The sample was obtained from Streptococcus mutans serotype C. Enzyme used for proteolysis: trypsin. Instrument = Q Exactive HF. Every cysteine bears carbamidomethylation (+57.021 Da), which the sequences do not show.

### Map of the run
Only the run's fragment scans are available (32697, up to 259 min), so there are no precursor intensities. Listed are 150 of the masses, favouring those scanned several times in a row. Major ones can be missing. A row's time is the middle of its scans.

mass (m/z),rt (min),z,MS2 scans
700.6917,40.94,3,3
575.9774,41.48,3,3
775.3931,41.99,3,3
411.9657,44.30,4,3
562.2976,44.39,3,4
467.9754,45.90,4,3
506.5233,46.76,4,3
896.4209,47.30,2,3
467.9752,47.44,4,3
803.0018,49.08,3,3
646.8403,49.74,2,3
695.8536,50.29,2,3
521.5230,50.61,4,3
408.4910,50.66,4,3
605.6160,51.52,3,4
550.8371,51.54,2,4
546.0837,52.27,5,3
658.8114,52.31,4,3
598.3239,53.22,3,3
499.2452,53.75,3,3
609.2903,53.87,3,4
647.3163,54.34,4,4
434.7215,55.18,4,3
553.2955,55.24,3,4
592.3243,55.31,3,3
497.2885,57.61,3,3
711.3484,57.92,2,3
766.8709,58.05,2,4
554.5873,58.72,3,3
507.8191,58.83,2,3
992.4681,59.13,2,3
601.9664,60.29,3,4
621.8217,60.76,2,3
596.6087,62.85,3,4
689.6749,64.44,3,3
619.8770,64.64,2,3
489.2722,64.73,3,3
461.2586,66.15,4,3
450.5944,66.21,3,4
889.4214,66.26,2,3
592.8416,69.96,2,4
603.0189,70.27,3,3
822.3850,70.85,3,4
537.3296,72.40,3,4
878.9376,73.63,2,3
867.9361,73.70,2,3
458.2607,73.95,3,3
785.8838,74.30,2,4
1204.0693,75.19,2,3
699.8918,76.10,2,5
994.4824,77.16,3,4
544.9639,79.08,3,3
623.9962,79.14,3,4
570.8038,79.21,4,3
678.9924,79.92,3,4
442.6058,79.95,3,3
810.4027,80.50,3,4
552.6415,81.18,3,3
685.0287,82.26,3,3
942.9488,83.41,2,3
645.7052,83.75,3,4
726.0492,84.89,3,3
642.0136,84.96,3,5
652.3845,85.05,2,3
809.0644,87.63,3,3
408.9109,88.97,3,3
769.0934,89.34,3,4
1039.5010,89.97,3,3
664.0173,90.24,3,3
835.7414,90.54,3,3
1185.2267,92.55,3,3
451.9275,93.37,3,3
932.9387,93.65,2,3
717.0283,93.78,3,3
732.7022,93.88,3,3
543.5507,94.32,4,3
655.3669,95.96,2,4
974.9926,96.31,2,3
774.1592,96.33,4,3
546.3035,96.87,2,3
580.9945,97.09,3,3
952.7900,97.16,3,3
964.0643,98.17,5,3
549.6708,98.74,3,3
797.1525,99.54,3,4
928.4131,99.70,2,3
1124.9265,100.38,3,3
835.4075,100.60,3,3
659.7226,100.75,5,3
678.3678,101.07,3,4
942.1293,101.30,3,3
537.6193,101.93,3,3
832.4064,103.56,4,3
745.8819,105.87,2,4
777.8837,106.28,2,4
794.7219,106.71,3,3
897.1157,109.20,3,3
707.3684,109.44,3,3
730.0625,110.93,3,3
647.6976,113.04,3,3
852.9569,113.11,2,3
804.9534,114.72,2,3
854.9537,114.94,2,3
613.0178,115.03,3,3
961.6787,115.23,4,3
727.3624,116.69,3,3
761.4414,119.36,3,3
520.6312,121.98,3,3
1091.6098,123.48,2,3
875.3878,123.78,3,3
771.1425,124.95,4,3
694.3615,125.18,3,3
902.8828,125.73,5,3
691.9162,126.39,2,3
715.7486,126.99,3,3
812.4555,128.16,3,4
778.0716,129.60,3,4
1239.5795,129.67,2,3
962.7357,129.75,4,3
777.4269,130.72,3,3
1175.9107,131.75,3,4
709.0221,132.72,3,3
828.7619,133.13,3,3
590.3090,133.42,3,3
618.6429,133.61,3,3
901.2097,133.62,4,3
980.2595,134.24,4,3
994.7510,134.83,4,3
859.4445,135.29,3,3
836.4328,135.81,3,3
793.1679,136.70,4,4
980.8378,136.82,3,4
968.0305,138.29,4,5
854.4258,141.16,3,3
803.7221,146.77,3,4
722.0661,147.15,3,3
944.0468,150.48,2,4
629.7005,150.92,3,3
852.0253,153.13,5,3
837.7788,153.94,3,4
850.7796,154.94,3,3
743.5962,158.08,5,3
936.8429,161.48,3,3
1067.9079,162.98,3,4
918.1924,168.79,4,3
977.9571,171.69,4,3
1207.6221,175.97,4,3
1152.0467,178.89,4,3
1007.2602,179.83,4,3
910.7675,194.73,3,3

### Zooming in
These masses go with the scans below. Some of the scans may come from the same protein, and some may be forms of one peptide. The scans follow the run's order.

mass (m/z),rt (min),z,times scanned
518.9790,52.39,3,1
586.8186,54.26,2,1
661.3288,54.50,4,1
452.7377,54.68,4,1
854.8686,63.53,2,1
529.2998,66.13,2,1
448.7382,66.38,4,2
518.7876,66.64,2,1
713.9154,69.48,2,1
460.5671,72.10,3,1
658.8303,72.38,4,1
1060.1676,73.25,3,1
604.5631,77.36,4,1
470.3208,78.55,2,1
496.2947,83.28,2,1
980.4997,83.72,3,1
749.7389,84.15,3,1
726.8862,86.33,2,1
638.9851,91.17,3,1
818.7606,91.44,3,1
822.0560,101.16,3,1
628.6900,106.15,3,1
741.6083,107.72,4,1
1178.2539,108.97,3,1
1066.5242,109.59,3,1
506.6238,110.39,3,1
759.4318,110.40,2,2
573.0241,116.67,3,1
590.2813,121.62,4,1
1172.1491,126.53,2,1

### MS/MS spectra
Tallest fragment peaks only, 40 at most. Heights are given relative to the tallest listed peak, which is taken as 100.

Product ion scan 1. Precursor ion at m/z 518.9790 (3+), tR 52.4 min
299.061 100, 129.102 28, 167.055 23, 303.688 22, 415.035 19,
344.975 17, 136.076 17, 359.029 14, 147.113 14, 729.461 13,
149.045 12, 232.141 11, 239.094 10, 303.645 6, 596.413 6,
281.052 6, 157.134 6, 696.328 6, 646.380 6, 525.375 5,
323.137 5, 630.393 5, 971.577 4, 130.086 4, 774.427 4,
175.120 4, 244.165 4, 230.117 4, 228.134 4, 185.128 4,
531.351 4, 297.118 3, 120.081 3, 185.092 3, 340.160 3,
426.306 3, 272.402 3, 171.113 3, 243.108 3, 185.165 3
Peaks accounted for: 147.113 (y1) | 531.351 (y5) | 646.380 (y6) | 774.427 (y7) | 426.306 (b4) | 525.375 (b5) | 596.413 (b6) | 129.102 (y1-H2O) | 130.086 (y1-NH3)
Peptide matches:
  KALIVAANQDALSLK: 0.90
Source protein: Methionyl-tRNA formyltransferase (fmt, Q8DVK4)

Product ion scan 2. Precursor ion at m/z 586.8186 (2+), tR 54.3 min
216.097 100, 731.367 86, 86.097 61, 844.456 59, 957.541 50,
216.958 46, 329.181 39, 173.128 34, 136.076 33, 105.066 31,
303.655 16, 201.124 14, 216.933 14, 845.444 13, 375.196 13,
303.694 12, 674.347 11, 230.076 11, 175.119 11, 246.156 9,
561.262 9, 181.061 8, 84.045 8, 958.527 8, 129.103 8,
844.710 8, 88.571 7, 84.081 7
Peaks accounted for: 175.119 (y1) | 246.156 (y2) | 375.196 (y3) | 561.262 (y5) | 674.347 (y6) | 731.367 (y7) | 844.456 (y8) | 957.541 (y9) | 216.097 (b2) | 329.181 (b3) | 84.045 (imm. E-H2O) | 86.097 (imm. L/I)
Peptide matches:
  SQLLGLADEAR: 0.99
Source protein: Alpha-galactosidase (aga, P27756)

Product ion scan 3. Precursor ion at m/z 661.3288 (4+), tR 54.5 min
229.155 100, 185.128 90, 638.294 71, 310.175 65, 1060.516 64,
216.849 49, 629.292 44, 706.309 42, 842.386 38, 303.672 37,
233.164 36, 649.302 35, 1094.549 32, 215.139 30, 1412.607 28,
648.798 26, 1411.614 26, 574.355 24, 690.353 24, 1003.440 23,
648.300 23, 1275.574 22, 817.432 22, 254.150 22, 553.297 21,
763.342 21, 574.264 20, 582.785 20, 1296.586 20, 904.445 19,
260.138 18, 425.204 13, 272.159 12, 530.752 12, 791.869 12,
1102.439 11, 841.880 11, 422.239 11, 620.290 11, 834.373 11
Peaks accounted for: 574.355 (y5) | 817.432 (y7) | 1060.516 (b8) | 530.752 (b8++) | 574.264 (b9++) | 1275.574 (b10) | 638.294 (b10++) | 649.302 (b5-NH3) | 629.292 (b10-H2O++) | 904.445 (b15-H2O++) | 260.138 (a2) | 422.239 (int. PPLN)
Peptide matches:
  TWQHLHQESQPPLNENELNSIK: 0.60
  another sequence or form: 0.40
Source protein: Pantothenate kinase (coaA, Q8DU31), if the peptide is right

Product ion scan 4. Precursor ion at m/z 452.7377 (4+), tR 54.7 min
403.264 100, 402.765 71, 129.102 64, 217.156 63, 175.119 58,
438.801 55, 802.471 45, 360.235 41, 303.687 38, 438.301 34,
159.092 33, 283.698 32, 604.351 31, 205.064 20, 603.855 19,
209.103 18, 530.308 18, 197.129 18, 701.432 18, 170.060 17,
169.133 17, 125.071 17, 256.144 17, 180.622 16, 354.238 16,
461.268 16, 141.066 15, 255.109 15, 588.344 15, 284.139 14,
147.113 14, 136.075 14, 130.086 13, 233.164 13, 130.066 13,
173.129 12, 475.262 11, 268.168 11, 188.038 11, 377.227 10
Peaks accounted for: 175.119 (y1) | 360.235 (y3) | 180.622 (y3++) | 475.262 (y4) | 159.092 (y4+++) | 588.344 (y5) | 701.432 (y6) | 802.471 (y7) | 268.168 (y7+++) | 603.855 (y11++) | 205.064 (b2) | 461.268 (y8-H2O++) | 141.066 (b2-CH4SO) | 255.109 (b3-CH4SO)
Peptide matches:
  GM(+15.99)NPWPVAHTLLDGKR: 0.99
Source protein: Methionyl-tRNA formyltransferase (fmt, Q8DVK4)

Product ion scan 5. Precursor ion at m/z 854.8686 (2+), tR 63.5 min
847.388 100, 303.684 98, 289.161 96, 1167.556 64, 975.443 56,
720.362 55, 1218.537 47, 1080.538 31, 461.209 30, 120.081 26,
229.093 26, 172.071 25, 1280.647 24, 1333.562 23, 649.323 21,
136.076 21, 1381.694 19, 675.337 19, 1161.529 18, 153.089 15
Peaks accounted for: 289.161 (y2) | 461.209 (y4) | 675.337 (y6) | 847.388 (y8) | 975.443 (y9) | 1161.529 (y10) | 1218.537 (y11) | 1333.562 (y12) | 172.071 (b2) | 229.093 (b3) | 120.081 (imm. F)
Peptide matches:
  NGGFDGWQGDTIGDNR: 0.99
Source protein: Dextranase (dexA, Q54443)

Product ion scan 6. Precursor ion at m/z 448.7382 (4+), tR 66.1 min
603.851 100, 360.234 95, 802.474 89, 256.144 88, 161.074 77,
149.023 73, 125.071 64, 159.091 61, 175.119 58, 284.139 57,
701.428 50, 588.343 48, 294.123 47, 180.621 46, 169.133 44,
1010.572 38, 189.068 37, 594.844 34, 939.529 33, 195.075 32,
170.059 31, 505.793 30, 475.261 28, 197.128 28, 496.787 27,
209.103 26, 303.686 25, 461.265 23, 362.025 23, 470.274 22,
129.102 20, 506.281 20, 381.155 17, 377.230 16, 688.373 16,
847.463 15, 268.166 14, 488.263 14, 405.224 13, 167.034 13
Relative to scan 4, this peptide measures about 16.00 Da lighter. Recurring here: scan 4's y3++, y4, y4+++, y5, y6, y7, y7+++ and y11++. Moved by the same mass: scan 4's b2 to 189.068.
Peaks accounted for: 175.119 (y1) | 360.234 (y3) | 180.621 (y3++) | 475.261 (y4) | 159.091 (y4+++) | 588.343 (y5) | 701.428 (y6) | 802.474 (y7) | 268.166 (y7+++) | 939.529 (y8) | 470.274 (y8++) | 1010.572 (y9) | 505.793 (y9++) | 603.851 (y11++) | 189.068 (b2) | 461.265 (y8-H2O++) | 496.787 (y9-H2O++) | 594.844 (y11-H2O++) | 688.373 (y12-NH3++) | 161.074 (a2) | 169.133 (int. PV-CO) | 197.128 (int. PV) | 209.103 (int. AH) | 256.144 (int. PW-CO) | 284.139 (int. PW) | 405.224 (int. PVAH)
Peptide matches:
  GMNPWPVAHTLLDGKR: 0.99
Source protein: Methionyl-tRNA formyltransferase (fmt, Q8DVK4)

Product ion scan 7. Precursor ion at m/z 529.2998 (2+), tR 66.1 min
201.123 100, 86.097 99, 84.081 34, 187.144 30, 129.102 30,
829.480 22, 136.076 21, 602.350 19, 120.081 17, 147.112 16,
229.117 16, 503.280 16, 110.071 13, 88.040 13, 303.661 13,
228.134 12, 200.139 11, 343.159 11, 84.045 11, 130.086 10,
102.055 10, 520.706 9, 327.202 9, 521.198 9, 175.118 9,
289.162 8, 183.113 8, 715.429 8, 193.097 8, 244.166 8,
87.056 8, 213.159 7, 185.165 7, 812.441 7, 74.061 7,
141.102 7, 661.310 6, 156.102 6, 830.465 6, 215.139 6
Peaks accounted for: 147.112 (y1) | 503.280 (y4) | 602.350 (y5) | 715.429 (y6) | 829.480 (y7) | 229.117 (b2) | 343.159 (b3) | 129.102 (y1-H2O) | 130.086 (y1-NH3) | 812.441 (y7-NH3) | 88.040 (a1) | 201.123 (a2) | 185.165 (int. LV-CO) | 200.139 (int. IN-CO) | 213.159 (int. LV) | 228.134 (int. IN) | 327.202 (int. NLV) | 84.045 (imm. E-H2O) | 84.081 (imm. K-NH3) | 86.097 (imm. L/I) | 87.056 (imm. N) | 102.055 (imm. E)
Peptide matches:
  DINLVNLEK: 0.99
Source protein: Pantothenate kinase (coaA, Q8DU31)

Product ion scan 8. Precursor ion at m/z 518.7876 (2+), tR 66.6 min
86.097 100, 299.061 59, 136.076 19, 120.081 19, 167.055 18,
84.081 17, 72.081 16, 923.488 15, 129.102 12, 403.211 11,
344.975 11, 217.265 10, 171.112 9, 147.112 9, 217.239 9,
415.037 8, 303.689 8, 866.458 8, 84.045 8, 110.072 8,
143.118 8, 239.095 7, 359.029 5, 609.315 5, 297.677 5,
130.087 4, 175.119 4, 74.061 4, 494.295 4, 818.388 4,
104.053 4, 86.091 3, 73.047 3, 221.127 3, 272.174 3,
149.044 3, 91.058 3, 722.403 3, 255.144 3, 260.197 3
Peaks accounted for: 147.112 (y1) | 260.197 (y2) | 494.295 (y4) | 609.315 (y5) | 722.403 (y6) | 866.458 (y8) | 923.488 (y9) | 171.112 (b2) | 129.102 (y1-H2O) | 130.087 (y1-NH3) | 143.118 (a2) | 84.081 (imm. K-NH3) | 86.097 (imm. L/I) | 120.081 (imm. F)
Peptide matches:
  LGGSLDSFIK: 0.99
Source protein: Alpha-galactosidase (aga, P27756)

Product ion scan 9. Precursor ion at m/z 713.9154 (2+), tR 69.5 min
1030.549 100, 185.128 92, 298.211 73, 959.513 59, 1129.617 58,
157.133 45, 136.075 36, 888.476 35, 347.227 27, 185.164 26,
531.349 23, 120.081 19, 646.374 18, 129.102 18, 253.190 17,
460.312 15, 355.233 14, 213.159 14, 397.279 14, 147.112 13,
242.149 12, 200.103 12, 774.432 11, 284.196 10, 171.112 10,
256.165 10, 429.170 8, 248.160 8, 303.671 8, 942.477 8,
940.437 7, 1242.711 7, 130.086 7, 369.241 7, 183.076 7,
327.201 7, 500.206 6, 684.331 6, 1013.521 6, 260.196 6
Relative to scan 1, the neutral mass is about 128.10 Da lighter. Shared peaks include that scan's y1, y5, y6 and y7. Shifted by that mass: scan 1's b4 to 298.211 (b3 here), b5 to 397.279 (b4 here).
Peaks accounted for: 147.112 (y1) | 260.196 (y2) | 347.227 (y3) | 460.312 (y4) | 531.349 (y5) | 646.374 (y6) | 774.432 (y7) | 888.476 (y8) | 959.513 (y9) | 1030.549 (y10) | 1129.617 (y11) | 1242.711 (y12) | 185.128 (b2) | 298.211 (b3) | 397.279 (b4) | 129.102 (y1-H2O) | 130.086 (y1-NH3) | 942.477 (y9-NH3) | 1013.521 (y10-NH3) | 157.133 (a2) | 171.112 (int. VA) | 185.164 (int. IV-CO) | 213.159 (int. IV) | 242.149 (int. VAA) | 284.196 (int. IVA) | 355.233 (int. IVAA) | 429.170 (int. ANQD)
Peptide matches:
  ALIVAANQDALSLK: 0.99
Source protein: Methionyl-tRNA formyltransferase (fmt, Q8DVK4)

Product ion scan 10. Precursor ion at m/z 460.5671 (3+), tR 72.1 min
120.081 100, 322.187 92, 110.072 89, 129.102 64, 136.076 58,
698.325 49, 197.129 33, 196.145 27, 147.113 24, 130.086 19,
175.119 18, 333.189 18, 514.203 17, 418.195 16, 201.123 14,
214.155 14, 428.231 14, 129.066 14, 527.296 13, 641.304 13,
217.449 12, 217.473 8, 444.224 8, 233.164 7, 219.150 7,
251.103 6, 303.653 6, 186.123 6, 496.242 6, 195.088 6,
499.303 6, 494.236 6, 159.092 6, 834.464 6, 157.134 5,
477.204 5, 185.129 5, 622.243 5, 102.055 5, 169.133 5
Peaks accounted for: 175.119 (y1) | 322.187 (y2) | 494.236 (y4) | 641.304 (y5) | 698.325 (y6) | 418.195 (y7++) | 496.242 (y9++) | 477.204 (y4-NH3) | 428.231 (b4-H2O) | 527.296 (b5-H2O) | 214.155 (a2) | 195.088 (int. HG) | 110.072 (imm. H) | 120.081 (imm. F)
Peptide matches:
  QIFGVHGFGDFR: 0.99
Source protein: Alpha-galactosidase (aga, P27756)

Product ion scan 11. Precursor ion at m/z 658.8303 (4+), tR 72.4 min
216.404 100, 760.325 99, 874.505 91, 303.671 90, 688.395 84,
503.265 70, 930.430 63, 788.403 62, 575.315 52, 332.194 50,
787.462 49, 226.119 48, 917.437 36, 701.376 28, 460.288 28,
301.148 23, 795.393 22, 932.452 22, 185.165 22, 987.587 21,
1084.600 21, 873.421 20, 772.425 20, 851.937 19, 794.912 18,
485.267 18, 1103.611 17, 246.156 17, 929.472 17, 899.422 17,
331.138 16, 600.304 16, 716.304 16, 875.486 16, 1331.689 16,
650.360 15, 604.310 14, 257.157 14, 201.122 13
Peaks accounted for: 332.194 (y3) | 460.288 (y4) | 575.315 (y5) | 688.395 (y6) | 787.462 (y7) | 874.505 (y8) | 987.587 (y9) | 851.937 (y16++) | 485.267 (b5) | 600.304 (b6) | 760.325 (b7) | 873.421 (b8) | 930.430 (b9) | 1084.600 (y10-H2O) | 794.912 (y15-NH3++) | 201.122 (int. LS) | 226.119 (int. PQ)
Peptide matches:
  AGDKLDCLGPQGNGFDLSVIDKGQK: 0.99
Source protein: Dihydroorotate dehydrogenase B (NAD(+)), electron transfer subunit (pyrK, Q8DTU9)

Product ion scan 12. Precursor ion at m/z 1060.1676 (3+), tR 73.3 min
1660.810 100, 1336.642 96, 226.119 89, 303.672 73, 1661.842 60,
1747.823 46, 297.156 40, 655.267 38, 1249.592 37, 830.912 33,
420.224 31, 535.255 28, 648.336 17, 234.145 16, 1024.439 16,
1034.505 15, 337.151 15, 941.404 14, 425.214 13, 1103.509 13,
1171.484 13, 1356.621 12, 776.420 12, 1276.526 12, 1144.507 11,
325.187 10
Peaks accounted for: 234.145 (y2) | 420.224 (y3) | 535.255 (y4) | 648.336 (y5) | 776.420 (y6) | 1034.505 (y8) | 1249.592 (y10) | 1336.642 (y11) | 1660.810 (y14) | 830.912 (y14++) | 1747.823 (y15) | 226.119 (int. PQ) | 297.156 (int. PQA) | 325.187 (int. PNI) | 425.214 (int. PQAQ) | 655.267 (int. PQAQDD)
Peptide matches:
  IEPQAQDDSQATFSPNISSQEEKIDWSK: 0.90
Source protein: Methionyl-tRNA formyltransferase (fmt, Q8DVK4)

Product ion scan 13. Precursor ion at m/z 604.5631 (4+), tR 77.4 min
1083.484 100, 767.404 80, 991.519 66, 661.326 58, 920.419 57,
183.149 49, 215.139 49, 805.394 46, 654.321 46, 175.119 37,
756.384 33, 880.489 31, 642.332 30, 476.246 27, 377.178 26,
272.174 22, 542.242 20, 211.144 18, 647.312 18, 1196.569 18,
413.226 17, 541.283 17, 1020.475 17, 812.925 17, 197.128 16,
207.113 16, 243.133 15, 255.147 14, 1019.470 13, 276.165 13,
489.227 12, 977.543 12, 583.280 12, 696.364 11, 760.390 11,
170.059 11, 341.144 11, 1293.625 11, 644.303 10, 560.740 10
Peaks accounted for: 175.119 (y1) | 276.165 (y2) | 413.226 (y3) | 207.113 (y3++) | 541.283 (y4) | 642.332 (y5) | 805.394 (y6) | 920.419 (y7) | 1083.484 (y8) | 542.242 (y8++) | 1196.569 (y9) | 1293.625 (y10) | 647.312 (y10++) | 243.133 (b2) | 991.519 (b9-H2O) | 215.139 (a2) | 183.149 (int. IP-CO) | 197.128 (int. PV) | 211.144 (int. IP)
Peptide matches:
  ELIADRPVDIPIYDYTQHTR: 0.99
Source protein: Uridine kinase (udk, Q8DTG1)
Likely interfering peptide: AGETVWFGSDVGQVSDR/3 at m/z 603.95, with 377.178 (y3) | 476.246 (y4) | 644.303 (b6) | 661.326 (y6) | 760.390 (y7) | 1019.470 (y10)

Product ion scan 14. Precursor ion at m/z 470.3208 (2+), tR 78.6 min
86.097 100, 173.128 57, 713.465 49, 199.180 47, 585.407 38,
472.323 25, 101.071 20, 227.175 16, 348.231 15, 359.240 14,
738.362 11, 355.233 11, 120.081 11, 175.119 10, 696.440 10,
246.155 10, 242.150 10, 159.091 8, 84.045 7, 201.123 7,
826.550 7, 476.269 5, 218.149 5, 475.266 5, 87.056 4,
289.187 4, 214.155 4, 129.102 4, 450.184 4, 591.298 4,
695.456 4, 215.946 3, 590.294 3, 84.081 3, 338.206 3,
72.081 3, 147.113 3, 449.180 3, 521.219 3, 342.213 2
Peaks accounted for: 175.119 (y1) | 246.155 (y2) | 359.240 (y3) | 472.323 (y4) | 585.407 (y5) | 713.465 (y6) | 826.550 (y7) | 227.175 (b2) | 355.233 (b3) | 342.213 (y3-NH3) | 696.440 (y6-NH3) | 338.206 (b3-NH3) | 199.180 (a2) | 214.155 (int. LQ-CO) | 242.150 (int. LQ) | 84.045 (imm. Q-NH3) | 86.097 (imm. L/I) | 101.071 (imm. Q)
Peptide matches:
  LLQLLLAR: 0.99
Source protein: Pantothenate kinase (coaA, Q8DU31)

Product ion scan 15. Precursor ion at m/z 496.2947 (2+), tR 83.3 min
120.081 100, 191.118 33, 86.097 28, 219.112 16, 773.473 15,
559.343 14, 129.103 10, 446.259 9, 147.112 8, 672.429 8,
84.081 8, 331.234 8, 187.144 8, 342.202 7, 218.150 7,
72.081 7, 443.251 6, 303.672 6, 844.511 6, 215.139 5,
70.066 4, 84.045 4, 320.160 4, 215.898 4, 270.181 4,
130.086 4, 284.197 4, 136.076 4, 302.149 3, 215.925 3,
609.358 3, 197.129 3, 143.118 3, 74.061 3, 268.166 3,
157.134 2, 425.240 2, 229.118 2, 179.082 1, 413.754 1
Peaks accounted for: 147.112 (y1) | 218.150 (y2) | 331.234 (y3) | 446.259 (y4) | 559.343 (y5) | 672.429 (y6) | 773.473 (y7) | 844.511 (y8) | 219.112 (b2) | 320.160 (b3) | 129.103 (y1-H2O) | 130.086 (y1-NH3) | 413.754 (y8-H2O++) | 302.149 (b3-H2O) | 191.118 (a2) | 187.144 (int. TL-CO) | 197.129 (int. TL-H2O) | 215.139 (int. TL) | 229.118 (int. LD) | 342.202 (int. LLD) | 443.251 (int. TLLD) | 74.061 (imm. T) | 84.081 (imm. K-NH3) | 86.097 (imm. L/I) | 120.081 (imm. F)
Peptide matches:
  FATLLDLAK: 0.99
Source protein: Pantothenate kinase (coaA, Q8DU31)

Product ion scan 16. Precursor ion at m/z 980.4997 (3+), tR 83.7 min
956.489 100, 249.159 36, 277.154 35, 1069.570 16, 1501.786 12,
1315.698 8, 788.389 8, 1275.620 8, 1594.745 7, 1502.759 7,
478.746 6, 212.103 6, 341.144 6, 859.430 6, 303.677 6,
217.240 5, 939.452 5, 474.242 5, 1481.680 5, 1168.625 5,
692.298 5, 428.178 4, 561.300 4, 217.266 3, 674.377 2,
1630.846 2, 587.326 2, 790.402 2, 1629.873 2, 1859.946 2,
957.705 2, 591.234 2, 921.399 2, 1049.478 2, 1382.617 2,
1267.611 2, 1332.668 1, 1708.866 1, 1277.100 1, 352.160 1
Peaks accounted for: 474.242 (y4) | 587.326 (y5) | 788.389 (y7) | 859.430 (y8) | 956.489 (y9) | 478.746 (y9++) | 1069.570 (y10) | 1168.625 (y11) | 1315.698 (y12) | 1501.786 (y14) | 1629.873 (y15) | 1275.620 (y23++) | 277.154 (b2) | 939.452 (y9-NH3) | 249.159 (a2) | 212.103 (int. PN) | 341.144 (int. PNE) | 428.178 (int. PNES) | 591.234 (int. PNESY)
Peptide matches:
  YLLPNESYTTQKGEFVIPANSLANNR: 0.90
Source protein: Dextranase (dexA, Q54443)

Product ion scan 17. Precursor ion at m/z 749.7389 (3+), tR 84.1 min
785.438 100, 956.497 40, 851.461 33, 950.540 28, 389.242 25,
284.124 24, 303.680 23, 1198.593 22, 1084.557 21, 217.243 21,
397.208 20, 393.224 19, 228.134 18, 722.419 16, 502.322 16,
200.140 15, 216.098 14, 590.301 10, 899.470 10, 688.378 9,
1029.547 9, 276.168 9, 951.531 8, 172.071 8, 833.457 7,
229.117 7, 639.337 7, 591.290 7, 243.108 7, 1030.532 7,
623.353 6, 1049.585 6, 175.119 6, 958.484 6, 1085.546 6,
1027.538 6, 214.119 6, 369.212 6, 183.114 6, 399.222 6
Peaks accounted for: 389.242 (y3) | 502.322 (y4) | 688.378 (y6) | 785.438 (y7) | 393.224 (y7++) | 899.470 (y8) | 956.497 (y9) | 1027.538 (y10) | 1084.557 (y11) | 1198.593 (y12) | 276.168 (b2) | 623.353 (b5) | 722.419 (b6) | 851.461 (b7) | 950.540 (b8) | 1049.585 (b9) | 591.290 (y12-NH3++) | 833.457 (b7-H2O) | 172.071 (int. NG) | 214.119 (int. VN) | 229.117 (int. VE) | 243.108 (int. NGA) | 284.124 (int. PGE) | 397.208 (int. PGEI) | 399.222 (int. AVEV)
Peptide matches:
  FKIYAVEVVNGAGNPGEIIEK: 0.99
Source protein: Methionyl-tRNA formyltransferase (fmt, Q8DVK4)

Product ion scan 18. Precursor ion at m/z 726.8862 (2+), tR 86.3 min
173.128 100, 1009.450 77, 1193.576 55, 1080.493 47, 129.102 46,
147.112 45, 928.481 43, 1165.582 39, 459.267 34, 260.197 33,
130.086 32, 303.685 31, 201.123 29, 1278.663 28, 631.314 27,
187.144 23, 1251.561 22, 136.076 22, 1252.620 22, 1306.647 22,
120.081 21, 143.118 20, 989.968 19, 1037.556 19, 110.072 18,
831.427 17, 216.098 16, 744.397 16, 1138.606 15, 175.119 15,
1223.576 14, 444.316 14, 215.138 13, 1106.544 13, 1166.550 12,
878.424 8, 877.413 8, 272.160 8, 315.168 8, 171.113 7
Peaks accounted for: 147.112 (y1) | 260.197 (y2) | 444.316 (y4) | 1009.450 (b10) | 1080.493 (b11) | 1193.576 (b12) | 129.102 (y1-H2O) | 130.086 (y1-NH3) | 1165.582 (a12) | 110.072 (imm. H)
Peptide matches:
  SDVAAHEAEVAIIK: 0.90
Source protein: a variant or close relative of Major cell-surface adhesin PAc (pac, P11657)

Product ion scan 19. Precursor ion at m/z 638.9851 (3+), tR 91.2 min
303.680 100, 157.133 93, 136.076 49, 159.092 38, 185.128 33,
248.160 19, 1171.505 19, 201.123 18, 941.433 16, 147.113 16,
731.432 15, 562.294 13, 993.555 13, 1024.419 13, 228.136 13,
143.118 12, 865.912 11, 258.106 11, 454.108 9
Peaks accounted for: 147.113 (y1) | 248.160 (y2) | 562.294 (y4) | 1171.505 (y9) | 865.912 (y14++) | 185.128 (b2) | 157.133 (a2) | 228.136 (int. LN) | 159.092 (imm. W)
Peptide matches:
  AILNGFKFDESMWQTK: 0.90
Source protein: ABC transporter, ATP-binding protein (SMU_1431c, Q8DTC1)

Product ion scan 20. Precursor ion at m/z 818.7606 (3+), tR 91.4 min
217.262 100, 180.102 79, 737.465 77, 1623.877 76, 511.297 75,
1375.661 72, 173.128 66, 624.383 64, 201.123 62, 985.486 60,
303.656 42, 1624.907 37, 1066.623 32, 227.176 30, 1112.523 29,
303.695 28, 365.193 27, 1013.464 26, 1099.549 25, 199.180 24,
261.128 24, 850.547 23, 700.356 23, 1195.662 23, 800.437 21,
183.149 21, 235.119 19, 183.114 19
Peaks accounted for: 511.297 (y4) | 624.383 (y5) | 737.465 (y6) | 850.547 (y7) | 1066.623 (y9) | 1195.662 (y10) | 201.123 (b2) | 1112.523 (b10) | 183.114 (b2-H2O) | 173.128 (a2) | 365.193 (int. INH)
Peptide matches:
  VTTNYDHPLAFETDLLINHLK: 0.90
Source protein: Uridine kinase (udk, Q8DTG1)

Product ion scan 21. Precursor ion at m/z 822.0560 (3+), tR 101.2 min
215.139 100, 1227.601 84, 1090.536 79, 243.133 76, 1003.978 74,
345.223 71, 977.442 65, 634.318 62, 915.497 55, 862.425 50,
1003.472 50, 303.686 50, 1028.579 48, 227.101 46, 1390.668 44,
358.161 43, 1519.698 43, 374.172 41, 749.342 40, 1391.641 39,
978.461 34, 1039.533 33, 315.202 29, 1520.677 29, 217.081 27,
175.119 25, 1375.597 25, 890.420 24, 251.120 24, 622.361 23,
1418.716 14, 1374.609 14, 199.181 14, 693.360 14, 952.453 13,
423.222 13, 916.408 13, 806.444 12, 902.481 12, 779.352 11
Peaks accounted for: 175.119 (y1) | 345.223 (y3) | 634.318 (y6) | 749.342 (y7) | 862.425 (y8) | 977.442 (y9) | 1090.536 (y10) | 1227.601 (y11) | 1390.668 (y12) | 1519.698 (y13) | 890.420 (y15++) | 1003.472 (y17++) | 243.133 (b2) | 358.161 (b3) | 1374.609 (b11) | 215.139 (a2) | 217.081 (int. DT) | 227.101 (int. PE) | 374.172 (int. PEF) | 1003.978 (y17++ isotope)
Peptide matches:
  IEDTPEFLEYHLDLDSSDIGR: 0.99
Source protein: RNA-binding protein KhpA (khpA, A0AAX1K5S9)

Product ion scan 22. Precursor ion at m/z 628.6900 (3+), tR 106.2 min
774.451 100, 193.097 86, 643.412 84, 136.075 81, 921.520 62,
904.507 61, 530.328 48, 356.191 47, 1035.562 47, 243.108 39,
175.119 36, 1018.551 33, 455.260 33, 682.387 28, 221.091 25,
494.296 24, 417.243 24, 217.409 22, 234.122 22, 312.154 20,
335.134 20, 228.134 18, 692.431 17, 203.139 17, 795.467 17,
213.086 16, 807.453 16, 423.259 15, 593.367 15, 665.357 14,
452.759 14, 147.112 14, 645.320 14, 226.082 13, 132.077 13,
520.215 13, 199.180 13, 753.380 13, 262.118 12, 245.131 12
Peaks accounted for: 147.112 (y1) | 423.259 (y3) | 494.296 (y4) | 593.367 (y5) | 692.431 (y6) | 807.453 (y7) | 904.507 (y8) | 452.759 (y8++) | 1018.551 (y9) | 243.108 (b2) | 356.191 (b3) | 455.260 (b4) | 682.387 (b6) | 795.467 (b7) | 226.082 (b2-NH3) | 665.357 (b6-NH3) | 312.154 (int. PDV) | 645.320 (int. PDVVAY) | 136.075 (imm. Y)
Peptide matches:
  NQLVLNLANPDVVAYIK: 0.99
Source protein: Alpha-galactosidase (aga, P27756)

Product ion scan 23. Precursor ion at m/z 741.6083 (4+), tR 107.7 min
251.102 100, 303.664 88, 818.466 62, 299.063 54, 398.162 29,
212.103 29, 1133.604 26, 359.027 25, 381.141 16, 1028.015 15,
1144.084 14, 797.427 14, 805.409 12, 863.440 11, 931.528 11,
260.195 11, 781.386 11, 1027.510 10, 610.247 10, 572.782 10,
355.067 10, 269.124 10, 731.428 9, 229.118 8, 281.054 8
Peaks accounted for: none
Peptide matches: no reliable match

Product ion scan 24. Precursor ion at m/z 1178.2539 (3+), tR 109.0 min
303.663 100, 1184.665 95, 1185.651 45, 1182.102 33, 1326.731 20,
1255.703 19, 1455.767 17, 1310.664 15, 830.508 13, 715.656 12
Peaks accounted for: 830.508 (y7) | 1184.665 (y10) | 1255.703 (y11) | 1326.731 (y12) | 1455.767 (y13)
Peptide matches:
  ITDANGNEVTGVSVDNYTNLEAAPQEIRDVLSK: 0.60
  another sequence or form: 0.40
Source protein: Major cell-surface adhesin PAc (pac, P11657) (or a close relative), if the peptide is right

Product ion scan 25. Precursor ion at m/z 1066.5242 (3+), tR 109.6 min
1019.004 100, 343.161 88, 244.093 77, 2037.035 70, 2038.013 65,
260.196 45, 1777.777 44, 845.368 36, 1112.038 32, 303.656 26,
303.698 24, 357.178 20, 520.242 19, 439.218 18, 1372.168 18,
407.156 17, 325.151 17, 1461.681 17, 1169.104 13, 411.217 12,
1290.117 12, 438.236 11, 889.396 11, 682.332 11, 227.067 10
Peaks accounted for: 260.196 (y2) | 682.332 (y6) | 2037.035 (y19) | 1019.004 (y19++) | 1112.038 (y20++) | 1290.117 (y23++) | 244.093 (b2) | 343.161 (b3) | 227.067 (b2-NH3) | 325.151 (b3-H2O) | 438.236 (b4-H2O) | 439.218 (b4-NH3) | 845.368 (b7-NH3) | 357.178 (int. NEL) | 407.156 (int. YNE) | 520.242 (int. IYNE)
Peptide matches:
  QDVIYNELWPFGTSALGNRPQESYGDLK: 0.90
Source protein: Dextranase (dexA, Q54443)

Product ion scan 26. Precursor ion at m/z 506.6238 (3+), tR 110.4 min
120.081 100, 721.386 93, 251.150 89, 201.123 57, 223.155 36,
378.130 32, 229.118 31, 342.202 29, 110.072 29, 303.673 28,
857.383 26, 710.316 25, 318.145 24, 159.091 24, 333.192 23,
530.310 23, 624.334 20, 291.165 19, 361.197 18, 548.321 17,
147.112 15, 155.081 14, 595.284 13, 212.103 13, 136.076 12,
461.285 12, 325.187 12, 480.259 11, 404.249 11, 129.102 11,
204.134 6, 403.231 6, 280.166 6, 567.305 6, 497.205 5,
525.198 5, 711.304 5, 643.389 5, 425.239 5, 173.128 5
Peaks accounted for: 147.112 (y1) | 204.134 (y2) | 291.165 (y3) | 404.249 (y4) | 624.334 (y6) | 721.386 (y7) | 361.197 (y7++) | 229.118 (b2) | 342.202 (b3) | 129.102 (y1-H2O) | 201.123 (a2) | 318.145 (int. PGY) | 136.076 (imm. Y)
Peptide matches:
  DLLLQTLPGYLSGK: 0.99
Source protein: Methionyl-tRNA formyltransferase (fmt, Q8DVK4)
Likely interfering peptide: HLPISIFDDFWK/3 at m/z 506.60, with 251.150 (b2) | 333.192 (y2) | 461.285 (b4) | 480.259 (y3) | 548.321 (b5) | 595.284 (y4) | 710.316 (y5) | 857.383 (y6)

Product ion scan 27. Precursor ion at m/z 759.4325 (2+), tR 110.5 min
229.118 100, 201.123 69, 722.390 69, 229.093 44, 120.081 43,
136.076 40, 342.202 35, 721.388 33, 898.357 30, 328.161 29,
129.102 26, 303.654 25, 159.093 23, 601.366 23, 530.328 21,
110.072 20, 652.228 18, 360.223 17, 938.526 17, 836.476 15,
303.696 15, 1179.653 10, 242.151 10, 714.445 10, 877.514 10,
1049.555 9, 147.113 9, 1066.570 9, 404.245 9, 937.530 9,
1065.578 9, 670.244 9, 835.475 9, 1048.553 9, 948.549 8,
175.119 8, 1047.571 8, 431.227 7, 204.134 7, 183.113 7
Same neutral mass as scan 26, in a different charge state and at about the same time. Shared peaks include scan 26's b2, b3, y1, y2 and y7.
Peaks accounted for: 147.113 (y1) | 204.134 (y2) | 721.388 (y7) | 229.118 (b2) | 342.202 (b3) | 129.102 (y1-H2O) | 201.123 (a2) | 431.227 (int. LPGY) | 136.076 (imm. Y)
Peptide matches:
  DLLLQTLPGYLSGK: 0.90
Source protein: Methionyl-tRNA formyltransferase (fmt, Q8DVK4)

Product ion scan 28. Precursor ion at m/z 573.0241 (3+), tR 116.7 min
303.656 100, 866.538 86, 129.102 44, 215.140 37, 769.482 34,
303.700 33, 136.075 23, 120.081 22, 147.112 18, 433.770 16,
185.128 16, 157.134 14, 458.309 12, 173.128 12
Peaks accounted for: 147.112 (y1) | 769.482 (y7) | 866.538 (y8) | 433.770 (y8++) | 185.128 (b2) | 129.102 (y1-H2O) | 157.134 (a2)
Peptide matches:
  ALIIGGGIGVPPLLEVAK: 0.60
  another sequence or form: 0.40
Source protein: Dihydroorotate dehydrogenase B (NAD(+)), electron transfer subunit (pyrK, Q8DTU9), if the peptide is right

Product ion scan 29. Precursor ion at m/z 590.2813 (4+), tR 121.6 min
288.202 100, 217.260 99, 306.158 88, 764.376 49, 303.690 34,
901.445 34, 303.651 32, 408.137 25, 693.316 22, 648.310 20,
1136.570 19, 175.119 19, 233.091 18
Peaks accounted for: 175.119 (y1) | 288.202 (y2) | 901.445 (y7) | 693.316 (b6) | 648.310 (y5-NH3) | 408.137 (int. YDE)
Peptide matches:
  FKSDNTIYDEMLHVFDDLR: 0.60
  another sequence or form: 0.40
Source protein: ABC transporter, ATP-binding protein (SMU_1431c, Q8DTC1), if the peptide is right

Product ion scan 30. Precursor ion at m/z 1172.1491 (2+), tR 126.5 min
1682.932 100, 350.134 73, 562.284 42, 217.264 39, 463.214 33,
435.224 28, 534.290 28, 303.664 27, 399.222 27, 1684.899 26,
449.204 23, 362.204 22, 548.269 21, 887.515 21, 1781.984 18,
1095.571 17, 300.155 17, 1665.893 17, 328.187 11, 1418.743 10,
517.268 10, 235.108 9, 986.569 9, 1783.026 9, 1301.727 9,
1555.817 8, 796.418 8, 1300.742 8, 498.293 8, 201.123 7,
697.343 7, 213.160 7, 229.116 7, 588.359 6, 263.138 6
Peaks accounted for: 362.204 (y3) | 887.515 (y8) | 986.569 (y9) | 1300.742 (y12) | 1682.932 (y16) | 1781.984 (y17) | 235.108 (b2) | 350.134 (b3) | 463.214 (b4) | 562.284 (b5) | 1665.893 (y16-NH3) | 435.224 (a4) | 534.290 (a5) | 201.123 (int. DI-CO) | 213.160 (int. IV) | 229.116 (int. DI) | 300.155 (int. ADI) | 328.187 (int. DIV) | 399.222 (int. ADIV)
Peptide matches:
  YADIVVPEGVSNLVAIDLINTK: 0.90
Source protein: Uridine kinase (udk, Q8DTG1)

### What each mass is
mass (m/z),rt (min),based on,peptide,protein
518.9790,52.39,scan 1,KALIVAANQDALSLK,fmt
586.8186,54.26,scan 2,SQLLGLADEAR,aga
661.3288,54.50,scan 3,TWQHLHQESQPPLNENELNSIK (uncertain),"coaA, if the peptide is right"
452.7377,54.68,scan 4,GM(+15.99)NPWPVAHTLLDGKR,fmt
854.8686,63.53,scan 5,NGGFDGWQGDTIGDNR,dexA
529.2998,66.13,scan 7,DINLVNLEK,coaA
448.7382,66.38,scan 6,GMNPWPVAHTLLDGKR,fmt
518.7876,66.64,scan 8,LGGSLDSFIK,aga
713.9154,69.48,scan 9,ALIVAANQDALSLK,fmt
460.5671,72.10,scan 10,QIFGVHGFGDFR,aga
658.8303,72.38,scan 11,AGDKLDCLGPQGNGFDLSVIDKGQK,pyrK
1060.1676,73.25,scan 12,IEPQAQDDSQATFSPNISSQEEKIDWSK,fmt
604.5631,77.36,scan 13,ELIADRPVDIPIYDYTQHTR,udk
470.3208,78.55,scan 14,LLQLLLAR,coaA
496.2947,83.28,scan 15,FATLLDLAK,coaA
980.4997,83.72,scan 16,YLLPNESYTTQKGEFVIPANSLANNR,dexA
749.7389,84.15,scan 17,FKIYAVEVVNGAGNPGEIIEK,fmt
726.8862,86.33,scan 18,SDVAAHEAEVAIIK,a variant or close relative of pac
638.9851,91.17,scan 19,AILNGFKFDESMWQTK,"ABC transporter, ATP-binding protein (Q8DTC1)"
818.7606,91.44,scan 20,VTTNYDHPLAFETDLLINHLK,udk
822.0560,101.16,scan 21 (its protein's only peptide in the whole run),IEDTPEFLEYHLDLDSSDIGR,khpA (rests on one peptide)
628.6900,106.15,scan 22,NQLVLNLANPDVVAYIK,aga
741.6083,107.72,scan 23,unlabelled,-
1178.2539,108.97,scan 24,ITDANGNEVTGVSVDNYTNLEAAPQEIRDVLSK (uncertain),"pac (or a close relative), if the peptide is right"
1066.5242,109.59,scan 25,QDVIYNELWPFGTSALGNRPQESYGDLK,dexA
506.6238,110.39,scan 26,DLLLQTLPGYLSGK,fmt
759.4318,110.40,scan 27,DLLLQTLPGYLSGK,fmt
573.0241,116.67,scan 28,ALIIGGGIGVPPLLEVAK (uncertain),"pyrK, if the peptide is right"
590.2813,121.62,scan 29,FKSDNTIYDEMLHVFDDLR (uncertain),"ABC transporter, ATP-binding protein (Q8DTC1), if the peptide is right"
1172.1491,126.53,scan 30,YADIVVPEGVSNLVAIDLINTK,udk

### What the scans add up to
- Scans 1, 4, 6, 9, 12, 17, 26 and 27: 6 peptides of Methionyl-tRNA formyltransferase (fmt, Q8DVK4). These scans cover residues 175-216, 227-263 and 266-280 of its 311 residues.
- Scans 2, 8, 10 and 22: 4 peptides of Alpha-galactosidase (aga, P27756). These scans cover residues 71-82, 340-350, 384-393 and 438-454 of its 720 residues.
- Scans 5, 16 and 25: 3 peptides of Dextranase (dexA, Q54443). These scans cover residues 158-183, 376-391 and 447-474 of its 850 residues.
- Scans 7, 14 and 15: 3 peptides of Pantothenate kinase (coaA, Q8DU31). These scans cover residues 103-110, 234-242 and 270-278 of its 306 residues. Scan 3 may belong here too.
- Scans 13, 20 and 30: 3 peptides of Uridine kinase (udk, Q8DTG1). These scans cover residues 55-95 and 179-200 of its 209 residues.